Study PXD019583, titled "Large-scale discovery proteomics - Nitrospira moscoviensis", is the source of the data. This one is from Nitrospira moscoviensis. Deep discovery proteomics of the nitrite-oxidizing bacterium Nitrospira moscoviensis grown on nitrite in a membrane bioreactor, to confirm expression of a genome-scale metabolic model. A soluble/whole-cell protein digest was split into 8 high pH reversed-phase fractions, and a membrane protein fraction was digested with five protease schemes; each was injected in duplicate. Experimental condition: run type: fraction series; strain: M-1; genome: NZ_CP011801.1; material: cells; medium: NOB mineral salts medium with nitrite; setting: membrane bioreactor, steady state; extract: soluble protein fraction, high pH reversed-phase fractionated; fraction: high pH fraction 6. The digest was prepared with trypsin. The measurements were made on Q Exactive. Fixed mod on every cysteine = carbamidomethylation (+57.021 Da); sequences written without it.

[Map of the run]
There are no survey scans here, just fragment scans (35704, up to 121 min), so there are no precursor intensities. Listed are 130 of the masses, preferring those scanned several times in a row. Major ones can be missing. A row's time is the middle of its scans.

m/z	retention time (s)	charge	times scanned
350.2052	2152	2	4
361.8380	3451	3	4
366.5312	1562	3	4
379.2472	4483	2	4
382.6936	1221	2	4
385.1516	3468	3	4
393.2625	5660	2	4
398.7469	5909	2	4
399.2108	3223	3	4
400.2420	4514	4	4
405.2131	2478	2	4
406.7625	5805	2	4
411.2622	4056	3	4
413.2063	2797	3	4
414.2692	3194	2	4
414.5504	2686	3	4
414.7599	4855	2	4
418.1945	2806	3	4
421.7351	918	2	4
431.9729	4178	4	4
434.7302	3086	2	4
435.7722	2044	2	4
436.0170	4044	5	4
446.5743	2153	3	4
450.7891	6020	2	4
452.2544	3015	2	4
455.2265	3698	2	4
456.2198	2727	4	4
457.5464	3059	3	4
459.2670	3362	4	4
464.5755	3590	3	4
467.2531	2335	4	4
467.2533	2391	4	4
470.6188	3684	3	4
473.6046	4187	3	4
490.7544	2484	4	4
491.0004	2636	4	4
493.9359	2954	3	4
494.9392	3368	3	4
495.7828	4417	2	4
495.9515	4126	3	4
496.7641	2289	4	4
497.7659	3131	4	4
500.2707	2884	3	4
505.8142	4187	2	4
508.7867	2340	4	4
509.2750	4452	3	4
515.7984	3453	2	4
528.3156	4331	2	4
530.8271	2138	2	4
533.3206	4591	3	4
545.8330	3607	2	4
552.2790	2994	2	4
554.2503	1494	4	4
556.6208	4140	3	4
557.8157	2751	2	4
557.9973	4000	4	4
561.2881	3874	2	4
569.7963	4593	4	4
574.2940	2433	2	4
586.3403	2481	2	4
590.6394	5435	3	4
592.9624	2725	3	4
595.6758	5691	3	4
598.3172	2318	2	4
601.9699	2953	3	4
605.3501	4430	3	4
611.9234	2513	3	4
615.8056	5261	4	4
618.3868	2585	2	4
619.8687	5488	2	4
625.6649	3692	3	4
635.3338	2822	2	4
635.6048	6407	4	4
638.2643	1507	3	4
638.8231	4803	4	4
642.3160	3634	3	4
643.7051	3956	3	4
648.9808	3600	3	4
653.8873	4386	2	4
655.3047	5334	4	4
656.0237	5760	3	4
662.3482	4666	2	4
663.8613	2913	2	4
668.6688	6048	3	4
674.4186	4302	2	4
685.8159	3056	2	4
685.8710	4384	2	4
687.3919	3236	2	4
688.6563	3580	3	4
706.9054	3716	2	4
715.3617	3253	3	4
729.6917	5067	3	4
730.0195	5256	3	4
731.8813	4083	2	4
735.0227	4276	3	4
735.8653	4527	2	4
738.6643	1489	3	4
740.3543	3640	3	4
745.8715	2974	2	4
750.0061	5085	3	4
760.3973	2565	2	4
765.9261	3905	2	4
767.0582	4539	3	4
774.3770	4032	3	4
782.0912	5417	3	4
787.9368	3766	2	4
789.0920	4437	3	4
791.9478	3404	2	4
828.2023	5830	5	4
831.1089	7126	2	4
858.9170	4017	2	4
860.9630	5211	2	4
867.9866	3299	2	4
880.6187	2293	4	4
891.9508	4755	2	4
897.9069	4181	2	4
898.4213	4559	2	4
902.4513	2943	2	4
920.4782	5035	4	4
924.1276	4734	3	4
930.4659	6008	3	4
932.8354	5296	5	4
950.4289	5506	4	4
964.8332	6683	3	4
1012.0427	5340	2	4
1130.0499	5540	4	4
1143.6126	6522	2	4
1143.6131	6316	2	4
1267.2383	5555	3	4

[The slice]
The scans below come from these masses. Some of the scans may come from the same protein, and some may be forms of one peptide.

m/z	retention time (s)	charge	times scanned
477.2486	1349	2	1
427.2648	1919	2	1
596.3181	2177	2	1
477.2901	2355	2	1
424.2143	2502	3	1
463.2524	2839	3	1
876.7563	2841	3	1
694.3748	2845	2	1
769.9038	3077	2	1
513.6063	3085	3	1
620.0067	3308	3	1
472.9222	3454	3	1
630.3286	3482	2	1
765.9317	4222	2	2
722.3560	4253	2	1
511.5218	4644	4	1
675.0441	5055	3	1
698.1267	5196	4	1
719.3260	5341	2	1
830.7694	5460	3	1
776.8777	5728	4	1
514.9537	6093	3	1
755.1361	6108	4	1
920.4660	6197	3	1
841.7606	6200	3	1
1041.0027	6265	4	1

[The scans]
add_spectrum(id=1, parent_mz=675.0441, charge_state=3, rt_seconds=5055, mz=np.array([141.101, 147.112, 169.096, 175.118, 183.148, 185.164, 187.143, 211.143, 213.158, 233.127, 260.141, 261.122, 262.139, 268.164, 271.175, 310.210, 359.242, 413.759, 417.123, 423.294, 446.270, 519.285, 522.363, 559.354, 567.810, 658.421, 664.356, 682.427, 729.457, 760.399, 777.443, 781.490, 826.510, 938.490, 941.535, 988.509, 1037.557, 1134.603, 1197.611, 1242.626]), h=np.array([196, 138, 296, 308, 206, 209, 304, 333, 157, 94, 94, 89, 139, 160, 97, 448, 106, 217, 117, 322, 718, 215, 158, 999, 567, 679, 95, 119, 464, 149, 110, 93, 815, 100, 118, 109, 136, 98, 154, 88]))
Identified fragments: y(5)+ (559.354); y(8)+ (826.510); y(4)+ (446.270); y(6)+ (658.421); y(7)+ (729.457); internal PLV (310.210); internal PL (211.143); internal PLVL (423.294); y(1)+ (175.118); internal PA (169.096); y(8)++ (413.759); internal LV-CO (185.164); internal PL-CO (183.148); internal PA-CO (141.101); internal PAV (268.164); internal PLVLV (522.363); internal LV (213.158); b(11)+ (1197.611); b(6)+ (682.427); y(9)+ (941.535); internal ADDD (417.123); y(3)+ (359.242); y(2)-NH3+ (271.175); b(2)+ (260.141); b(7)+ (781.490); y(12)+ (1242.626)
First choice: MKPLVLVADDDPAVLSALR (99%)
Protein: Acetoacetate metabolism regulatory protein AtoC (atoC, A0A0K2GID8)

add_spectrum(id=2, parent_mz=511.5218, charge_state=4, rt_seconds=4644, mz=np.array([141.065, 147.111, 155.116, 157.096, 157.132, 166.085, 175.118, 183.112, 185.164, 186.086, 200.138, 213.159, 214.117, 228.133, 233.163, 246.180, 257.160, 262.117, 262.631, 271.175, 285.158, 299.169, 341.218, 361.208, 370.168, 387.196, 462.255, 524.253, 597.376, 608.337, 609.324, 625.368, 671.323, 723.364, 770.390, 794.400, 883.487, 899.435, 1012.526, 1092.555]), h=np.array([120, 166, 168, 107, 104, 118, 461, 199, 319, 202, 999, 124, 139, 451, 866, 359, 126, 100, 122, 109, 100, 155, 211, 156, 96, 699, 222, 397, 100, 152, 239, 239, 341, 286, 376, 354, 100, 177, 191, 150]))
Identified fragments: a(2)+ (233.163); y(3)+ (387.196); y(1)+ (175.118); y(4)+ (524.253); y(6)+ (770.390); y(5)+ (671.323); y(8)+ (1012.526); y(7)+ (899.435); internal GVG (214.117); y(4)++ (262.631); y(3)-NH3+ (370.168)
First choice: FIGVGEKLDALEVFHPDR with an M+1 precursor (90%)
Protein: Signal recognition particle protein (ffh, A0A0K2GG99)

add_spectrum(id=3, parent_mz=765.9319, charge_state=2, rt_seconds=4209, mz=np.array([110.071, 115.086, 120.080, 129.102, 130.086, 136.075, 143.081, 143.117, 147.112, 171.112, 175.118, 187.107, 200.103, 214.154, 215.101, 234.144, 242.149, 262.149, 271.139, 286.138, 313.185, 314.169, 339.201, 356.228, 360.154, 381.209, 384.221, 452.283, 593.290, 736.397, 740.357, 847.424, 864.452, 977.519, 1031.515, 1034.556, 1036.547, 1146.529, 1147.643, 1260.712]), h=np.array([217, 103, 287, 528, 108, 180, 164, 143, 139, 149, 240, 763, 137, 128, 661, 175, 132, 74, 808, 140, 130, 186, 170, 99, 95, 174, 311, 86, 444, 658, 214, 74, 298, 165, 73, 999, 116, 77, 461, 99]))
Identified fragments: y(9)+ (1034.556); b(3)+ (271.139); y(6)+ (736.397); y(10)+ (1147.643); b(4)+ (384.221); y(7)+ (864.452); y(1)+ (175.118); imm. Y (136.075); internal LQP (339.201); b(2)+ (143.081); internal LG (171.112); internal LG-CO (143.117); internal AQ (200.103); internal QL (242.149); internal AQL (313.185); internal QL-CO (214.154); a(2)+ (115.086); y(11)+ (1260.712); a(4)+ (356.228); y(7)-NH3+ (847.424); y(2)+ (262.149)
First choice: AAQLLGLQPTYLSR (99%)
Protein: Acetoacetate metabolism regulatory protein AtoC (atoC, A0A0K2GID8)
Likely interfering peptide: DVVADYKFPDFSK, 2+, precursor 765.87. Ions: y(1)+ (147.112); b(2)+ (215.101); y(2)+ (234.144); b(3)+ (314.169); y(3)+ (381.209); y(5)+ (593.290); y(6)+ (740.357); y(8)+ (1031.515)

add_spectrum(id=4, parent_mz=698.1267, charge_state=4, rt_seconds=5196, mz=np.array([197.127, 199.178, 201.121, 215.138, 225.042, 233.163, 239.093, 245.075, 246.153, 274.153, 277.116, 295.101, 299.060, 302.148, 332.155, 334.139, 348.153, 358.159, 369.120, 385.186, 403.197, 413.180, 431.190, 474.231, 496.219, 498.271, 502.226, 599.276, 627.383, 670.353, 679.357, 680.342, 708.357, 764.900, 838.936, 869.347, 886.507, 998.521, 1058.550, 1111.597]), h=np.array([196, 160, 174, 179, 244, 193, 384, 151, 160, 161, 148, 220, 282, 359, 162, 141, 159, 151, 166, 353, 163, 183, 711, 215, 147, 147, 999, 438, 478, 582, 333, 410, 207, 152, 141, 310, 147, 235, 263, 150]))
Identified fragments: y(6)+ (627.383); y(10)+ (1058.550); y(13)++ (708.357); y(2)-NH3+ (201.121); y(14)++ (764.900); y(8)+ (886.507); b(11)-H2O++ (498.271)
First choice: LGKLEVASGGTVFLDEIGDMKPALQAK with an M+2 precursor (60%)
Protein: Acetoacetate metabolism regulatory protein AtoC (atoC, A0A0K2GID8), if the peptide is right

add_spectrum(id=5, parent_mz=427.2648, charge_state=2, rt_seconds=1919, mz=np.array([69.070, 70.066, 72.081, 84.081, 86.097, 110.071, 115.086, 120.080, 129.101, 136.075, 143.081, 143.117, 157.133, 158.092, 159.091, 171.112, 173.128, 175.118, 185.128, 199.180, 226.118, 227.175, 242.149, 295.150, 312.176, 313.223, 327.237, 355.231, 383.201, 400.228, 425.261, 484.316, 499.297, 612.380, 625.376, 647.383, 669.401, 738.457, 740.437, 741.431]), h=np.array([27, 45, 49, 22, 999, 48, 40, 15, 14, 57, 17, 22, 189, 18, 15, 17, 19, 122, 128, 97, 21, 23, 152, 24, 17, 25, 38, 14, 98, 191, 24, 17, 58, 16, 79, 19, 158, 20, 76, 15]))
Identified fragments: imm. L/I (86.097); y(4)+ (400.228); a(2)+ (157.133); y(7)+ (669.401); b(3)+ (242.149); b(2)+ (185.128); y(1)+ (175.118); y(4)-NH3+ (383.201); y(8)+ (740.437); y(5)+ (499.297); imm. V (72.081); imm. P (70.066); a(4)+ (327.237); internal GL-CO (143.117); internal PGA (226.118); y(1)-NH3+ (158.092); internal GL (171.112); y(6)+ (612.380); b(4)+ (355.231)
First choice: IAGLVPGAR (99%)
Protein: YCII-related domain-containing protein (NITMOv2_0452, A0A0K2G7F5)

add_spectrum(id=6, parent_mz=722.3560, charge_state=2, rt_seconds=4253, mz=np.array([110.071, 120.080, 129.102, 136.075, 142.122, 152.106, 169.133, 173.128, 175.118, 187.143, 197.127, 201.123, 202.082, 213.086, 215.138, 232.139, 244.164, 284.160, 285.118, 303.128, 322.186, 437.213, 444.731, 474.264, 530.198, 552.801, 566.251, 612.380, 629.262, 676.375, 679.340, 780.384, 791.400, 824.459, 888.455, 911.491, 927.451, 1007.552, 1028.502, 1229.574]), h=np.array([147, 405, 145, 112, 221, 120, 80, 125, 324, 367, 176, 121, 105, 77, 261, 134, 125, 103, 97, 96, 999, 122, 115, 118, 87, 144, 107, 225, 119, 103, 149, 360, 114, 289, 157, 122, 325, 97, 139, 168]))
Identified fragments: y(2)+ (322.186); imm. F (120.080); a(2)+ (187.143); y(6)+ (780.384); y(7)+ (927.451); y(1)+ (175.118); b(2)+ (215.138); b(2)-H2O+ (197.127); y(10)+ (1229.574); y(5)+ (679.340); y(8)+ (1028.502); y(3)+ (437.213); y(4)+ (566.251); internal SN (202.082); b(3)-H2O+ (284.160); internal TSN-H2O (285.118); internal TSN (303.128)
First choice: LTSNTFTLEDFR (99%)
Protein: Signal recognition particle protein (ffh, A0A0K2GG99)
Likely interfering peptide: YDHNVCSLSLSPDGLM[Oxidation]LAR, 3+, precursor 722.01. Ions: b(4)+ (530.198); b(5)+ (629.262); y(6)+ (676.375); y(7)+ (791.400); y(8)+ (888.455)

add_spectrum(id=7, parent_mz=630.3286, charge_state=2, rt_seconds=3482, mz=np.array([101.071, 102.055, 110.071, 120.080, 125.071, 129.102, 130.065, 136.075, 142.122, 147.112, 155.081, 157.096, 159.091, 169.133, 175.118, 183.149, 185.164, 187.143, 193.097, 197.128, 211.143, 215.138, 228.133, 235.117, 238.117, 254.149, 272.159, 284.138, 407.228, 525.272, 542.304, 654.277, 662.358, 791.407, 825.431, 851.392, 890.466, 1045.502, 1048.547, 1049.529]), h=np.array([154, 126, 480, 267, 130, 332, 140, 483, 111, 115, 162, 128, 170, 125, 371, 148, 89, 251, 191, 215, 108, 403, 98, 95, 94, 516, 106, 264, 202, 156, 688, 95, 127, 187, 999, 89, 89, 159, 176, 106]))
Identified fragments: y(7)+ (825.431); y(5)+ (542.304); b(3)-H2O+ (254.149); imm. Y (136.075); b(2)+ (215.138); y(1)+ (175.118); internal PW (284.138); a(2)+ (187.143); b(2)-H2O+ (197.128); imm. W (159.091); internal PG (155.081); y(5)-NH3+ (525.272); b(3)+ (272.159)
First choice: LTGYPWPGNVR (99%)
Protein: Acetoacetate metabolism regulatory protein AtoC (atoC, A0A0K2GID8)

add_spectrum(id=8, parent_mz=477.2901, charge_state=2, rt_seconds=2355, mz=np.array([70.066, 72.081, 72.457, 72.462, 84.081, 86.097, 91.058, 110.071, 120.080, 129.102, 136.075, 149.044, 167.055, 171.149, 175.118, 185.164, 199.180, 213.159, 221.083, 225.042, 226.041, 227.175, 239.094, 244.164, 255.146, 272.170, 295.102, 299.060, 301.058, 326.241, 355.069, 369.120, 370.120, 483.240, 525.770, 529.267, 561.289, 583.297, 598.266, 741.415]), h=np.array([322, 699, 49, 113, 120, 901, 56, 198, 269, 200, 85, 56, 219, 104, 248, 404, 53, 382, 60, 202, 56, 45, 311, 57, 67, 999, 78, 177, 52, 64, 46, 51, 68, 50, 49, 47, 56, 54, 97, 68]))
Identified fragments: y(2)+ (272.170); imm. L/I (86.097); imm. V (72.081); a(2)+ (185.164); b(2)+ (213.159); imm. P (70.066); y(1)+ (175.118); y(7)+ (741.415); y(2)-NH3+ (255.146); b(3)+ (326.241); internal LL-CO (199.180); y(5)+ (529.267); internal LL (227.175)
First choice: VLLVAADPR (99%)
Protein: Signal recognition particle protein (ffh, A0A0K2GG99)

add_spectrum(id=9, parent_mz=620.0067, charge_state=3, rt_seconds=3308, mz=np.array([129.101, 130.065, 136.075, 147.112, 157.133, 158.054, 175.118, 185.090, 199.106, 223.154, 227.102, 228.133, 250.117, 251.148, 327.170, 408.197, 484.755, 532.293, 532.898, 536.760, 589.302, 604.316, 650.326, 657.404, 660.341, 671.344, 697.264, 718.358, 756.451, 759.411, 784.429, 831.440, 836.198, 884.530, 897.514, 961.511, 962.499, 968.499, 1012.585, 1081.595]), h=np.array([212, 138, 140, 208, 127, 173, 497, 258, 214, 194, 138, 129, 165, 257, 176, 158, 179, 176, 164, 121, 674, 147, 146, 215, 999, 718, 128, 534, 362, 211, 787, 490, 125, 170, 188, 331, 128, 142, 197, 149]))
Identified fragments: y(7)+ (660.341); b(8)+ (784.429); b(7)+ (671.344); y(6)+ (589.302); y(1)+ (175.118); y(10)+ (961.511); y(8)+ (759.411); b(9)+ (897.514); b(7)-H2O++ (327.170); b(11)-H2O+ (1081.595); internal VAG (228.133)
First choice: RVDAATGIITTVAGTGQAR (90%)
Protein: Teneurin NHL domain-containing protein (NITMOv2_0861, A0A0K2G8J4)

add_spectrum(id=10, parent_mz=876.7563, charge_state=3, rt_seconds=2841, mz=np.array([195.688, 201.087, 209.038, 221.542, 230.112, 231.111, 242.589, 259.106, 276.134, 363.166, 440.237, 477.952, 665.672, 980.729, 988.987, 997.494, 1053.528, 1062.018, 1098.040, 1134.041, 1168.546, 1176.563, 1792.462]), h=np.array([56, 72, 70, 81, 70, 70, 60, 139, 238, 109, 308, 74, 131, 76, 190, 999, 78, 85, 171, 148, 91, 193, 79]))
Identified fragments: y(19)++ (997.494); y(4)+ (440.237); b(2)+ (276.134); y(23)++ (1176.563); y(19)-NH3++ (988.987); b(2)-NH3+ (259.106); b(3)+ (363.166); y(11)+ (1168.546); y(20)++ (1062.018); internal AE (201.087); internal SAA (230.112)
First choice: FQSAAEPPSTSLSRPSGICVDAHGR with an M+1 precursor (90%)
Protein: Teneurin NHL domain-containing protein (NITMOv2_0861, A0A0K2G8J4)

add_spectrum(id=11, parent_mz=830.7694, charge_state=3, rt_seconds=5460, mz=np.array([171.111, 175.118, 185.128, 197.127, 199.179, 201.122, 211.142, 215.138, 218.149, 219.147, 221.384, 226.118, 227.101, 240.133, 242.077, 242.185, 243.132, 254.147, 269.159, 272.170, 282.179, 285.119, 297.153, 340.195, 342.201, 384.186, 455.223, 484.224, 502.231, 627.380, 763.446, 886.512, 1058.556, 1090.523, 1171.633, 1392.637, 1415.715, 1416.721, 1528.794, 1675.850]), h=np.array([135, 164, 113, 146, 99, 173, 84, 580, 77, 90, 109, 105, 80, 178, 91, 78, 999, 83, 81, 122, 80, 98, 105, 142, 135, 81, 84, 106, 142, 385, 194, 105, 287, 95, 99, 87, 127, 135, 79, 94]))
Identified fragments: b(2)+ (243.132); a(2)+ (215.138); y(6)+ (627.380); y(10)+ (1058.556); y(2)-NH3+ (201.122); b(3)+ (342.201); y(13)+ iso1 (1416.721); internal VA (171.111); y(13)+ (1415.715); internal AL (185.128); y(8)+ (886.512); y(11)+ (1171.633); y(15)+ (1675.850); internal PAL (282.179); y(14)+ (1528.794); y(2)+ (218.149)
First choice: LEVASGGTVFLDEIGDMKPALQAK with an M+1 precursor (90%)
Protein: Acetoacetate metabolism regulatory protein AtoC (atoC, A0A0K2GID8)

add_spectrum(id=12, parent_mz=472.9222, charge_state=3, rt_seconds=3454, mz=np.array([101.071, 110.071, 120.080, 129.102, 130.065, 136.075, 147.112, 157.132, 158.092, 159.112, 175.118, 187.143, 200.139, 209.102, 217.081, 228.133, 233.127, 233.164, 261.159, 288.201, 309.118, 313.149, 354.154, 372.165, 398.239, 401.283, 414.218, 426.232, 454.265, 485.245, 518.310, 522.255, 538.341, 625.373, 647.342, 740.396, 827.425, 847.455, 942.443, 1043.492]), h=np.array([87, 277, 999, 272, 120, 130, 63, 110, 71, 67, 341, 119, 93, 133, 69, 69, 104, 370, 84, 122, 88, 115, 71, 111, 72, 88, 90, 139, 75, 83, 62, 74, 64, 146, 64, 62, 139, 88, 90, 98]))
Identified fragments: imm. F (120.080); a(2)+ (233.164); y(1)+ (175.118); imm. H (110.071); y(5)+ (625.373); y(7)+ (827.425); y(2)+ (288.201); y(9)+ (1043.492); y(7)++ (414.218); y(8)+ (942.443); y(3)+ (401.283); b(2)+ (261.159); y(9)++ (522.255); y(1)-NH3+ (158.092); internal TD (217.081); y(4)+ (538.341); y(6)+ (740.396)
First choice: LFLTDSDSHLIR (90%)
Protein: Teneurin NHL domain-containing protein (NITMOv2_0861, A0A0K2G8J4)

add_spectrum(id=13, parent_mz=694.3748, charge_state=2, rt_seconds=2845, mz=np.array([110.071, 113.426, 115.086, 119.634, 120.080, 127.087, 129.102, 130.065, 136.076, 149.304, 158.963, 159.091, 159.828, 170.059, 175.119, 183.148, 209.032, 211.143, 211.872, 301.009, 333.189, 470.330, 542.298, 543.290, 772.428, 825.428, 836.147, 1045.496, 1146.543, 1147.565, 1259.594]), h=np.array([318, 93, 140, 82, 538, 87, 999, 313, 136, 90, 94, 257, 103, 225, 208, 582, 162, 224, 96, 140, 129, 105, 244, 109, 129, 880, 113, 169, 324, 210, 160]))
Compared with scan 7, this peptide measures about 128.09 Da heavier. Recurring here: that scan's y(1)+, y(5)+ and y(7)+.
Identified fragments: y(7)+ (825.428); imm. W (159.091); y(5)+ (542.298); y(1)+ (175.119); imm. Y (136.076)
First choice: KLTGYPWPGNVR (90%)
Protein: Acetoacetate metabolism regulatory protein AtoC (atoC, A0A0K2GID8)

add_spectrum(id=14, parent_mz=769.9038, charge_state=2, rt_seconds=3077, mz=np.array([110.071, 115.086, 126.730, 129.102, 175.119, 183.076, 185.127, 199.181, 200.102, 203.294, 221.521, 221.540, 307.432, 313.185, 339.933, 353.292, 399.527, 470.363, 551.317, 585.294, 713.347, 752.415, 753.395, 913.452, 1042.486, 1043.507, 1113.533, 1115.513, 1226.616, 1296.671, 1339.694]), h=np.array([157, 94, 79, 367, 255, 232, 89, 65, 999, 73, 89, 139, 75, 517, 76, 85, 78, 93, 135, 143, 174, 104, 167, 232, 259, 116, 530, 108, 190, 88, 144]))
Identified fragments: b(2)+ (200.102); y(9)+ (1113.533); b(3)+ (313.185); y(8)+ (1042.486); y(1)+ (175.119); b(2)-NH3+ (183.076); y(7)+ (913.452); y(10)+ (1226.616); y(5)+ (713.347); imm. H (110.071); y(11)+ (1339.694); y(4)+ (585.294); internal LA (185.127)
First choice: AQLLAESIQLCHR (99%)
Protein: YCII-related domain-containing protein (NITMOv2_0452, A0A0K2G7F5)

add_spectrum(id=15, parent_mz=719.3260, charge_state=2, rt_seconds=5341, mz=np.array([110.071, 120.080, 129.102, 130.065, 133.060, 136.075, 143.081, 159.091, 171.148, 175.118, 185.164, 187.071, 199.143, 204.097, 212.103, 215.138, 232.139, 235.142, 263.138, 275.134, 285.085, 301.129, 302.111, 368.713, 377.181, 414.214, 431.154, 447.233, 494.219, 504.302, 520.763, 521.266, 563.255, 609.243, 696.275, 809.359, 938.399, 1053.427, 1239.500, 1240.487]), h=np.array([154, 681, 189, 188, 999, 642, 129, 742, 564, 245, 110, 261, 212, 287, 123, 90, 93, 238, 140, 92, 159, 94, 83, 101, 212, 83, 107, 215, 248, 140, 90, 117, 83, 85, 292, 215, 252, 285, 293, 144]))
Identified fragments: imm. W (159.091); a(2)+ (171.148); y(10)+ (1239.500); y(6)+ (696.275); y(9)+ (1053.427); y(8)+ (938.399); y(4)+ (494.219); y(1)+ (175.118); y(7)+ (809.359); b(2)+ (199.143); internal WDE (431.154); y(2)+ (232.139); y(5)+ (609.243)
First choice: VVWDELSDMMGR (99%)
Protein: Signal recognition particle protein (ffh, A0A0K2GG99)

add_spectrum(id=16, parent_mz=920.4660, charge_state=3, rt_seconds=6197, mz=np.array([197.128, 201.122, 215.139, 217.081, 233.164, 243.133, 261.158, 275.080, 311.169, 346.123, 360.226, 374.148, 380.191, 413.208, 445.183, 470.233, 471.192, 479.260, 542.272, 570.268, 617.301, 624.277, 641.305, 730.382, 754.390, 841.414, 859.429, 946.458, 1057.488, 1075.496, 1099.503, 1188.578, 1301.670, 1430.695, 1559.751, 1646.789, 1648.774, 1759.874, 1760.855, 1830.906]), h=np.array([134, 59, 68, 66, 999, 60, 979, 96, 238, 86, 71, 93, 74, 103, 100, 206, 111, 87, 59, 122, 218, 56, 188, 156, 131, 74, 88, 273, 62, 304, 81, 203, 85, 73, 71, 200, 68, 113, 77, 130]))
Identified fragments: a(2)+ (233.164); b(2)+ (261.158); y(9)+ (1075.496); y(8)+ (946.458); internal PVN (311.169); y(5)+ (617.301); y(4)+ (470.233); y(10)+ (1188.578); y(14)+ (1646.789); internal PVNCVA (641.305); y(6)+ (730.382); internal VP (197.128); y(16)+ (1830.906); internal PVNCV (570.268); y(15)+ (1759.874); internal FGHE (471.192); y(3)+ (413.208); internal NCVA (445.183); internal NC (275.080); internal VNC (374.148); y(7)+ (859.429); internal SEE (346.123); y(11)+ (1301.670); y(7)-H2O+ (841.414); y(12)+ (1430.695); y(13)+ (1559.751); b(3)+ (360.226); internal EL-CO (215.139); internal SE (217.081); y(9)-H2O+ (1057.488); internal EL (243.133); internal LS (201.122)
First choice: LFVPVNCVALSEELLESELFGHEK (99%)
Protein: Acetoacetate metabolism regulatory protein AtoC (atoC, A0A0K2GID8)

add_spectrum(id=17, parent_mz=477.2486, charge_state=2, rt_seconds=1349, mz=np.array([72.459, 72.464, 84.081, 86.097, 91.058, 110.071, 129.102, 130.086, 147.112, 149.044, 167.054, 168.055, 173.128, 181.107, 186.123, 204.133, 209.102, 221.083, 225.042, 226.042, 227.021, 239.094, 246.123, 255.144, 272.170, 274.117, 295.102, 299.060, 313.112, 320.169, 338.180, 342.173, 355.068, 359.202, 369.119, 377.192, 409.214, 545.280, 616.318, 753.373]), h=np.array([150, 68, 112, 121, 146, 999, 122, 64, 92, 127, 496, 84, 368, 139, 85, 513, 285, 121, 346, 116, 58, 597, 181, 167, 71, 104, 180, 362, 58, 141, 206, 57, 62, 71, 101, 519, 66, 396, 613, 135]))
Identified fragments: imm. H (110.071); y(5)+ (616.318); y(6)++ (377.192); y(4)+ (545.280); a(2)+ (173.128); internal HA (209.102); b(3)+ (338.180); internal WS-CO (246.123); y(2)-NH3+ (255.144); b(3)-H2O+ (320.169); internal HA-CO (181.107); y(6)+ (753.373); imm. L/I (86.097); internal WS (274.117); y(3)+ (359.202); y(2)+ (272.170); b(4)+ (409.214); y(3)-NH3+ (342.173)
First choice: SLHAWSPR (99%)
Protein: Acetoacetate metabolism regulatory protein AtoC (atoC, A0A0K2GID8)

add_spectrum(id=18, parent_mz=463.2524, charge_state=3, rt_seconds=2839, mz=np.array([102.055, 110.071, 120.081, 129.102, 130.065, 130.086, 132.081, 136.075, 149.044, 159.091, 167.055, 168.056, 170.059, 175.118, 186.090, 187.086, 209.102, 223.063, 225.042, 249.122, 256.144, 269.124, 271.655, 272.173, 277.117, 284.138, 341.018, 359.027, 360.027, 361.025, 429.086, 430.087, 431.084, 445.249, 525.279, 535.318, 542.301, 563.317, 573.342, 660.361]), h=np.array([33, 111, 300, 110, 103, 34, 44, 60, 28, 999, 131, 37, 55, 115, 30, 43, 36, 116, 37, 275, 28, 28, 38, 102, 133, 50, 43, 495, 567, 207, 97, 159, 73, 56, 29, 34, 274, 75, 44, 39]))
Identified fragments: imm. W (159.091); y(5)+ (542.301); y(1)+ (175.118); b(5)+ (563.317); imm. Y (136.075); y(4)+ (445.249); y(5)++ (271.655); a(5)+ (535.318); y(5)-NH3+ (525.279); internal PGN (269.124)
First choice: KLTGYPWPGNVR (90%)
Protein: Acetoacetate metabolism regulatory protein AtoC (atoC, A0A0K2GID8)

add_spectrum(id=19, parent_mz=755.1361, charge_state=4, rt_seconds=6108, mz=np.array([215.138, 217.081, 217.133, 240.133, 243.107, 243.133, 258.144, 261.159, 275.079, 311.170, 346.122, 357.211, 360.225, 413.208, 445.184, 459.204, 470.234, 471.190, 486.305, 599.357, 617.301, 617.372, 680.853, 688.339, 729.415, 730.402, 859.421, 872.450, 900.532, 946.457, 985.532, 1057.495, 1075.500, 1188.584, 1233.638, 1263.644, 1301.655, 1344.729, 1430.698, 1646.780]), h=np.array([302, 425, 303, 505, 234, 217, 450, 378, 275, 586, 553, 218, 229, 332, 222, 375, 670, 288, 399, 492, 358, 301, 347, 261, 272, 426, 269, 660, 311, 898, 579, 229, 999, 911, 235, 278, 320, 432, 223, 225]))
Identified fragments: y(9)+ (1075.500); y(10)+ (1188.584); y(8)+ (946.457); y(4)+ (470.234); internal PVN (311.170); internal SEE (346.122); b(2)-H2O+ (240.133); b(5)-H2O+ (599.357); b(2)+ (258.144); internal SE (217.081); internal LF (261.159); internal LSEE (459.204); y(5)+ (617.301); y(3)+ (413.208); y(11)+ (1301.655); internal EL-CO (215.138); internal NC (275.079); y(7)+ (859.421); y(9)-H2O+ (1057.495); internal LFV (360.225); y(14)+ (1646.780); y(12)+ (1430.698); internal NCVA (445.184); internal EL (243.133)
First choice: EKLFVPVNCVALSEELLESELFGHEK with an M+1 precursor (98%)
Protein: Acetoacetate metabolism regulatory protein AtoC (atoC, A0A0K2GID8)

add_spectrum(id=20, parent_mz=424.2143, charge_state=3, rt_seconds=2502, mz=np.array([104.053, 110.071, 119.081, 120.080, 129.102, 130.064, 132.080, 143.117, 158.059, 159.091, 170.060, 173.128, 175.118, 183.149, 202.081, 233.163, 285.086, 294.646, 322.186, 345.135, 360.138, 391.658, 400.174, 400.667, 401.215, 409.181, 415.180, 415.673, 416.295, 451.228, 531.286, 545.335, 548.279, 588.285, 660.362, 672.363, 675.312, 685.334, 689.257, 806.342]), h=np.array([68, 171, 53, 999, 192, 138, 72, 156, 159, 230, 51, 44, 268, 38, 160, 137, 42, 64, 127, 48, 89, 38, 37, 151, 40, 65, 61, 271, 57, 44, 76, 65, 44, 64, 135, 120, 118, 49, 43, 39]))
Identified fragments: y(1)+ (175.118); imm. W (159.091); imm. H (110.071); a(2)+ (143.117); imm. M (104.053); y(5)+ (685.334); y(4)+ (548.279)
First choice: AVTQWHELMR (90%)
Protein: Putative Dimethylargininase (NITMOv2_0477, A0A0K2G7J1)

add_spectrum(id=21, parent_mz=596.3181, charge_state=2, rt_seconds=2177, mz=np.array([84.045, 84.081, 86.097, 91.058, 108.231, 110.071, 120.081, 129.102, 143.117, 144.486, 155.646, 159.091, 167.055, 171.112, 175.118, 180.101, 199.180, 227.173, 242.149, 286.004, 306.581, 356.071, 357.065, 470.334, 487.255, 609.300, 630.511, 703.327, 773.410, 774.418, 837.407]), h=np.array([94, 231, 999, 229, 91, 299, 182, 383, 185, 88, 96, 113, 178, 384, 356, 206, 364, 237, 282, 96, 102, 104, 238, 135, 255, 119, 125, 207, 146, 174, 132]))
Identified fragments: imm. L/I (86.097); b(2)+ (171.112); y(1)+ (175.118); b(3)+ (242.149); a(2)+ (143.117); y(7)-CH4SO+ (773.410); y(7)+ (837.407); y(5)+ (609.300)
First choice: VAAIIDSM[Oxidation]TVR (90%)
Protein: Signal recognition particle protein (ffh, A0A0K2GG99)

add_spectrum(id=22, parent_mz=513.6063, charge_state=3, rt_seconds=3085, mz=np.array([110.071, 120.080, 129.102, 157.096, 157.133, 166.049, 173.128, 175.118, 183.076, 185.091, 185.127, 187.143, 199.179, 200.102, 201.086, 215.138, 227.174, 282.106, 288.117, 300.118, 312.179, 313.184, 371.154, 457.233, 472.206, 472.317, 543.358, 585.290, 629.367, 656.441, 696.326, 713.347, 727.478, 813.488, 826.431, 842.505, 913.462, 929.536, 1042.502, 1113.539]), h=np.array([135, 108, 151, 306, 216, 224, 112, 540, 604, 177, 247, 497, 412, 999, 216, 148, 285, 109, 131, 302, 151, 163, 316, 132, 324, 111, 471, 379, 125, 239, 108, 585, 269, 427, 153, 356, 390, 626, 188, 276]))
The same neutral mass as scan 14, at another charge and at about the same time. Recurring here: that scan's b(2)+, b(3)+, y(1)+, y(4)+, y(5)+, y(7)+, y(8)+ and y(9)+.
Identified fragments: b(2)+ (200.102); b(2)-NH3+ (183.076); y(5)+ (713.347); y(1)+ (175.118); internal LL-CO (199.179); y(7)+ (913.462); y(4)+ (585.290); y(3)+ (472.206); internal LL (227.174); y(9)+ (1113.539); internal LA (185.127); internal LA-CO (157.133); internal AE (201.086); y(8)+ (1042.502); b(3)+ (313.184); y(6)+ (826.431); y(2)+ (312.179); imm. H (110.071); y(7)++ (457.233); internal AES (288.117); y(5)-NH3+ (696.326)
First choice: AQLLAESIQLCHR (99%)
Protein: YCII-related domain-containing protein (NITMOv2_0452, A0A0K2G7F5)

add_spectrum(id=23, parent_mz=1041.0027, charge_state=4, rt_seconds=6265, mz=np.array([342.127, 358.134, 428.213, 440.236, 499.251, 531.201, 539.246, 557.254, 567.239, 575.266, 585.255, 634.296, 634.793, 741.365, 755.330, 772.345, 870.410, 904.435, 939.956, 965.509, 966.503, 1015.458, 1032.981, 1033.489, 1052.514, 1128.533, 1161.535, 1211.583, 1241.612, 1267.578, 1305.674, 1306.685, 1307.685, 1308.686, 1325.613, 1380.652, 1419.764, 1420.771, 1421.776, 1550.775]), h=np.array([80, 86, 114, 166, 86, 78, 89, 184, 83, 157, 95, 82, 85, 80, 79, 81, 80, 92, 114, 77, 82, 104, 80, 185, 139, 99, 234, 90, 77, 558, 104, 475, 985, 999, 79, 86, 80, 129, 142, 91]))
Identified fragments: y(10)+ (1267.578); y(22)++ (1161.535); y(19)++ iso1 (1033.489); b(6)-H2O+ (557.254); y(3)+ (440.236); b(6)+ (575.266); y(17)++ (939.956); b(5)-H2O+ (428.213); b(10)+ (1015.458); b(11)+ (1128.533); y(16)++ (904.435); y(13)+ (1550.775); y(11)+ (1380.652); y(10)++ iso1 (634.793); y(10)++ (634.296); y(19)++ (1032.981); y(7)+ (870.410); internal PED (342.127); y(6)+ (741.365); b(12)+ (1241.612)
First choice: SGSTLEPEDVLLQAADLVGEAGEAGAEGLLPYHESVDQHR with an M+1 precursor (90%)
Protein: Acetoacetate metabolism regulatory protein AtoC (atoC, A0A0K2GID8)

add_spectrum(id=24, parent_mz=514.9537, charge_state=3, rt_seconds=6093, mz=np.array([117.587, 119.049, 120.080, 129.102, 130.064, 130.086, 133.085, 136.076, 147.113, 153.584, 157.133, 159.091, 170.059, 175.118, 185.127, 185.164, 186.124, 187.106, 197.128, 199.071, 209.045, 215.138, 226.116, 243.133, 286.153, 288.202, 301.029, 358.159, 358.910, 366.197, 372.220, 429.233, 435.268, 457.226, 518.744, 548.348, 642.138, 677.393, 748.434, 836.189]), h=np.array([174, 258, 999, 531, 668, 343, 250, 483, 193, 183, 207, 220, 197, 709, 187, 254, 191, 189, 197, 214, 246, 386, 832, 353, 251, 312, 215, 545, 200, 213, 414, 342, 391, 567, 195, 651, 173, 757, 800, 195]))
Identified fragments: imm. F (120.080); internal PQ (226.116); y(6)+ (748.434); y(5)+ (677.393); y(1)+ (175.118); y(4)+ (548.348); b(4)+ (457.226); b(3)+ (358.159); y(3)+ (435.268); a(2)+ (215.138); b(2)+ (243.133); a(4)+ (429.233); y(2)+ (288.202); internal LA-CO (157.133); internal VP (197.128); internal LA (185.127)
First choice: LEDVPQLAEIFLR (99%)
Protein: Acetoacetate metabolism regulatory protein AtoC (atoC, A0A0K2GID8)

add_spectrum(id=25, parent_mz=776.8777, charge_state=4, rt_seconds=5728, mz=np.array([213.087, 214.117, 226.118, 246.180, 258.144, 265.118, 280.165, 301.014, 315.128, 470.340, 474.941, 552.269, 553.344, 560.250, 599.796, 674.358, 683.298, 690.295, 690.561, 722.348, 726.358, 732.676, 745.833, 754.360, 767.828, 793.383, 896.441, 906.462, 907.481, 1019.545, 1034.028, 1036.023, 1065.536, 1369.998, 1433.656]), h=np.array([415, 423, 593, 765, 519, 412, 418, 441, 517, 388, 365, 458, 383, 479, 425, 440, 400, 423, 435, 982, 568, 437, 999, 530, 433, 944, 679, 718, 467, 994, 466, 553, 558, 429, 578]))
Identified fragments: b(10)+ (1019.545); y(6)+ (722.348); b(8)+ (793.383); b(9)+ (906.462); b(3)-H2O+ (226.118); y(2)-NH3+ (258.144); internal QDA (315.128)
First choice: AATSPHEVLLVADAMTGQDAVTMAGQFDQK with an M+2 precursor (60%)
Protein: Signal recognition particle protein (ffh, A0A0K2GG99), if the peptide is right

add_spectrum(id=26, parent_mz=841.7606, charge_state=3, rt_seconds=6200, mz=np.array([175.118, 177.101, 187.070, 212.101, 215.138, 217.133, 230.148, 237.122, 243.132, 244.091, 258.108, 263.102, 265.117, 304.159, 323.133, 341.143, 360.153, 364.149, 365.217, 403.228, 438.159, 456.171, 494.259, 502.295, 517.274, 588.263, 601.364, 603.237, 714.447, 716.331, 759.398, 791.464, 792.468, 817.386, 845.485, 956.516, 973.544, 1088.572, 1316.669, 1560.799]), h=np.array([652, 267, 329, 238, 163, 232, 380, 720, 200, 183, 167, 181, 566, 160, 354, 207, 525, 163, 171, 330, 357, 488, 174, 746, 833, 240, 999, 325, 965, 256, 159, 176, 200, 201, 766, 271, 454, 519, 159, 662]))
Identified fragments: y(5)+ (601.364); y(6)+ (714.447); y(7)+ (845.485); y(4)+ (502.295); y(13)+ (1560.799); y(1)+ (175.118); internal PFD (360.153); y(9)+ (1088.572); b(5)-H2O+ (456.171); y(8)+ (973.544); internal TK (230.148); y(3)+ (403.228); b(2)+ (187.070); b(6)-H2O+ (603.237); y(8)-NH3+ (956.516); internal PFDID (588.263); b(4)-H2O+ (341.143); internal DQ (244.091); internal DF (263.102); b(3)+ (258.108); internal LT (215.138); internal TDF (364.149); y(2)+ (304.159); y(11)+ (1316.669)
First choice: EGATDFLTKPFDIDQMLVVVER (99%)
Protein: Acetoacetate metabolism regulatory protein AtoC (atoC, A0A0K2GID8)

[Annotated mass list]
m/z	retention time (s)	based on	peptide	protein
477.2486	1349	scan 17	SLHAWSPR	atoC
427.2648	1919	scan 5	IAGLVPGAR	YCII-related domain-containing protein (A0A0K2G7F5)
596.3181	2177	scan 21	VAAIIDSM[Oxidation]TVR	ffh
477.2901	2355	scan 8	VLLVAADPR	ffh
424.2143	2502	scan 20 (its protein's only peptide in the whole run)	AVTQWHELMR	Putative Dimethylargininase (A0A0K2G7J1) (rests on one peptide)
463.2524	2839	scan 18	KLTGYPWPGNVR	atoC
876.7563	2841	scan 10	FQSAAEPPSTSLSRPSGICVDAHGR with an M+1 precursor	Teneurin NHL domain-containing protein (A0A0K2G8J4)
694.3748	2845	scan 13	KLTGYPWPGNVR	atoC
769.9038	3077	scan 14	AQLLAESIQLCHR	YCII-related domain-containing protein (A0A0K2G7F5)
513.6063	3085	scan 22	AQLLAESIQLCHR	YCII-related domain-containing protein (A0A0K2G7F5)
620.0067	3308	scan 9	RVDAATGIITTVAGTGQAR	Teneurin NHL domain-containing protein (A0A0K2G8J4)
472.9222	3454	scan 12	LFLTDSDSHLIR	Teneurin NHL domain-containing protein (A0A0K2G8J4)
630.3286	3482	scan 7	LTGYPWPGNVR	atoC
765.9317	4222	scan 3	AAQLLGLQPTYLSR	atoC
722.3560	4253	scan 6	LTSNTFTLEDFR	ffh
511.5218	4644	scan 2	FIGVGEKLDALEVFHPDR with an M+1 precursor	ffh
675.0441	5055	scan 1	MKPLVLVADDDPAVLSALR	atoC
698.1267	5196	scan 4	LGKLEVASGGTVFLDEIGDMKPALQAK with an M+2 precursor (uncertain)	atoC, if the peptide is right
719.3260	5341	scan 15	VVWDELSDMMGR	ffh
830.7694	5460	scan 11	LEVASGGTVFLDEIGDMKPALQAK with an M+1 precursor	atoC
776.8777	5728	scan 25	AATSPHEVLLVADAMTGQDAVTMAGQFDQK with an M+2 precursor (uncertain)	ffh, if the peptide is right
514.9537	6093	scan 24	LEDVPQLAEIFLR	atoC
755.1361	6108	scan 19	EKLFVPVNCVALSEELLESELFGHEK with an M+1 precursor	atoC
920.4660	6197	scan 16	LFVPVNCVALSEELLESELFGHEK	atoC
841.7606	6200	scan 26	EGATDFLTKPFDIDQMLVVVER	atoC
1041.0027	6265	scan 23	SGSTLEPEDVLLQAADLVGEAGEAGAEGLLPYHESVDQHR with an M+1 precursor	atoC

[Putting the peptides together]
- Scans 1, 3, 7, 11, 13, 16, 17, 18, 19, 23, 24 and 26: 11 peptides of Acetoacetate metabolism regulatory protein AtoC (atoC, A0A0K2GID8). These scans cover residues 1-19, 95-116, 181-188, 190-215, 229-252, 316-328, 348-359, 373-412 and 430-443 of its 451 residues. Scan 4 may belong here too.
- Scans 2, 6, 8, 15 and 21: 5 peptides of Signal recognition particle protein (ffh, A0A0K2GG99). These scans cover residues 77-88, 131-139, 275-292, 326-337 and 378-388 of its 448 residues. Scan 25 may belong here too.
- Scans 5, 14 and 22: 2 peptides of YCII-related domain-containing protein (NITMOv2_0452, A0A0K2G7F5). These scans cover residues 23-35 and 95-103 of its 121 residues.
- Scans 9, 10 and 12: 3 peptides of Teneurin NHL domain-containing protein (NITMOv2_0861, A0A0K2G8J4). These scans cover residues 176-194 and 309-345 of its 407 residues.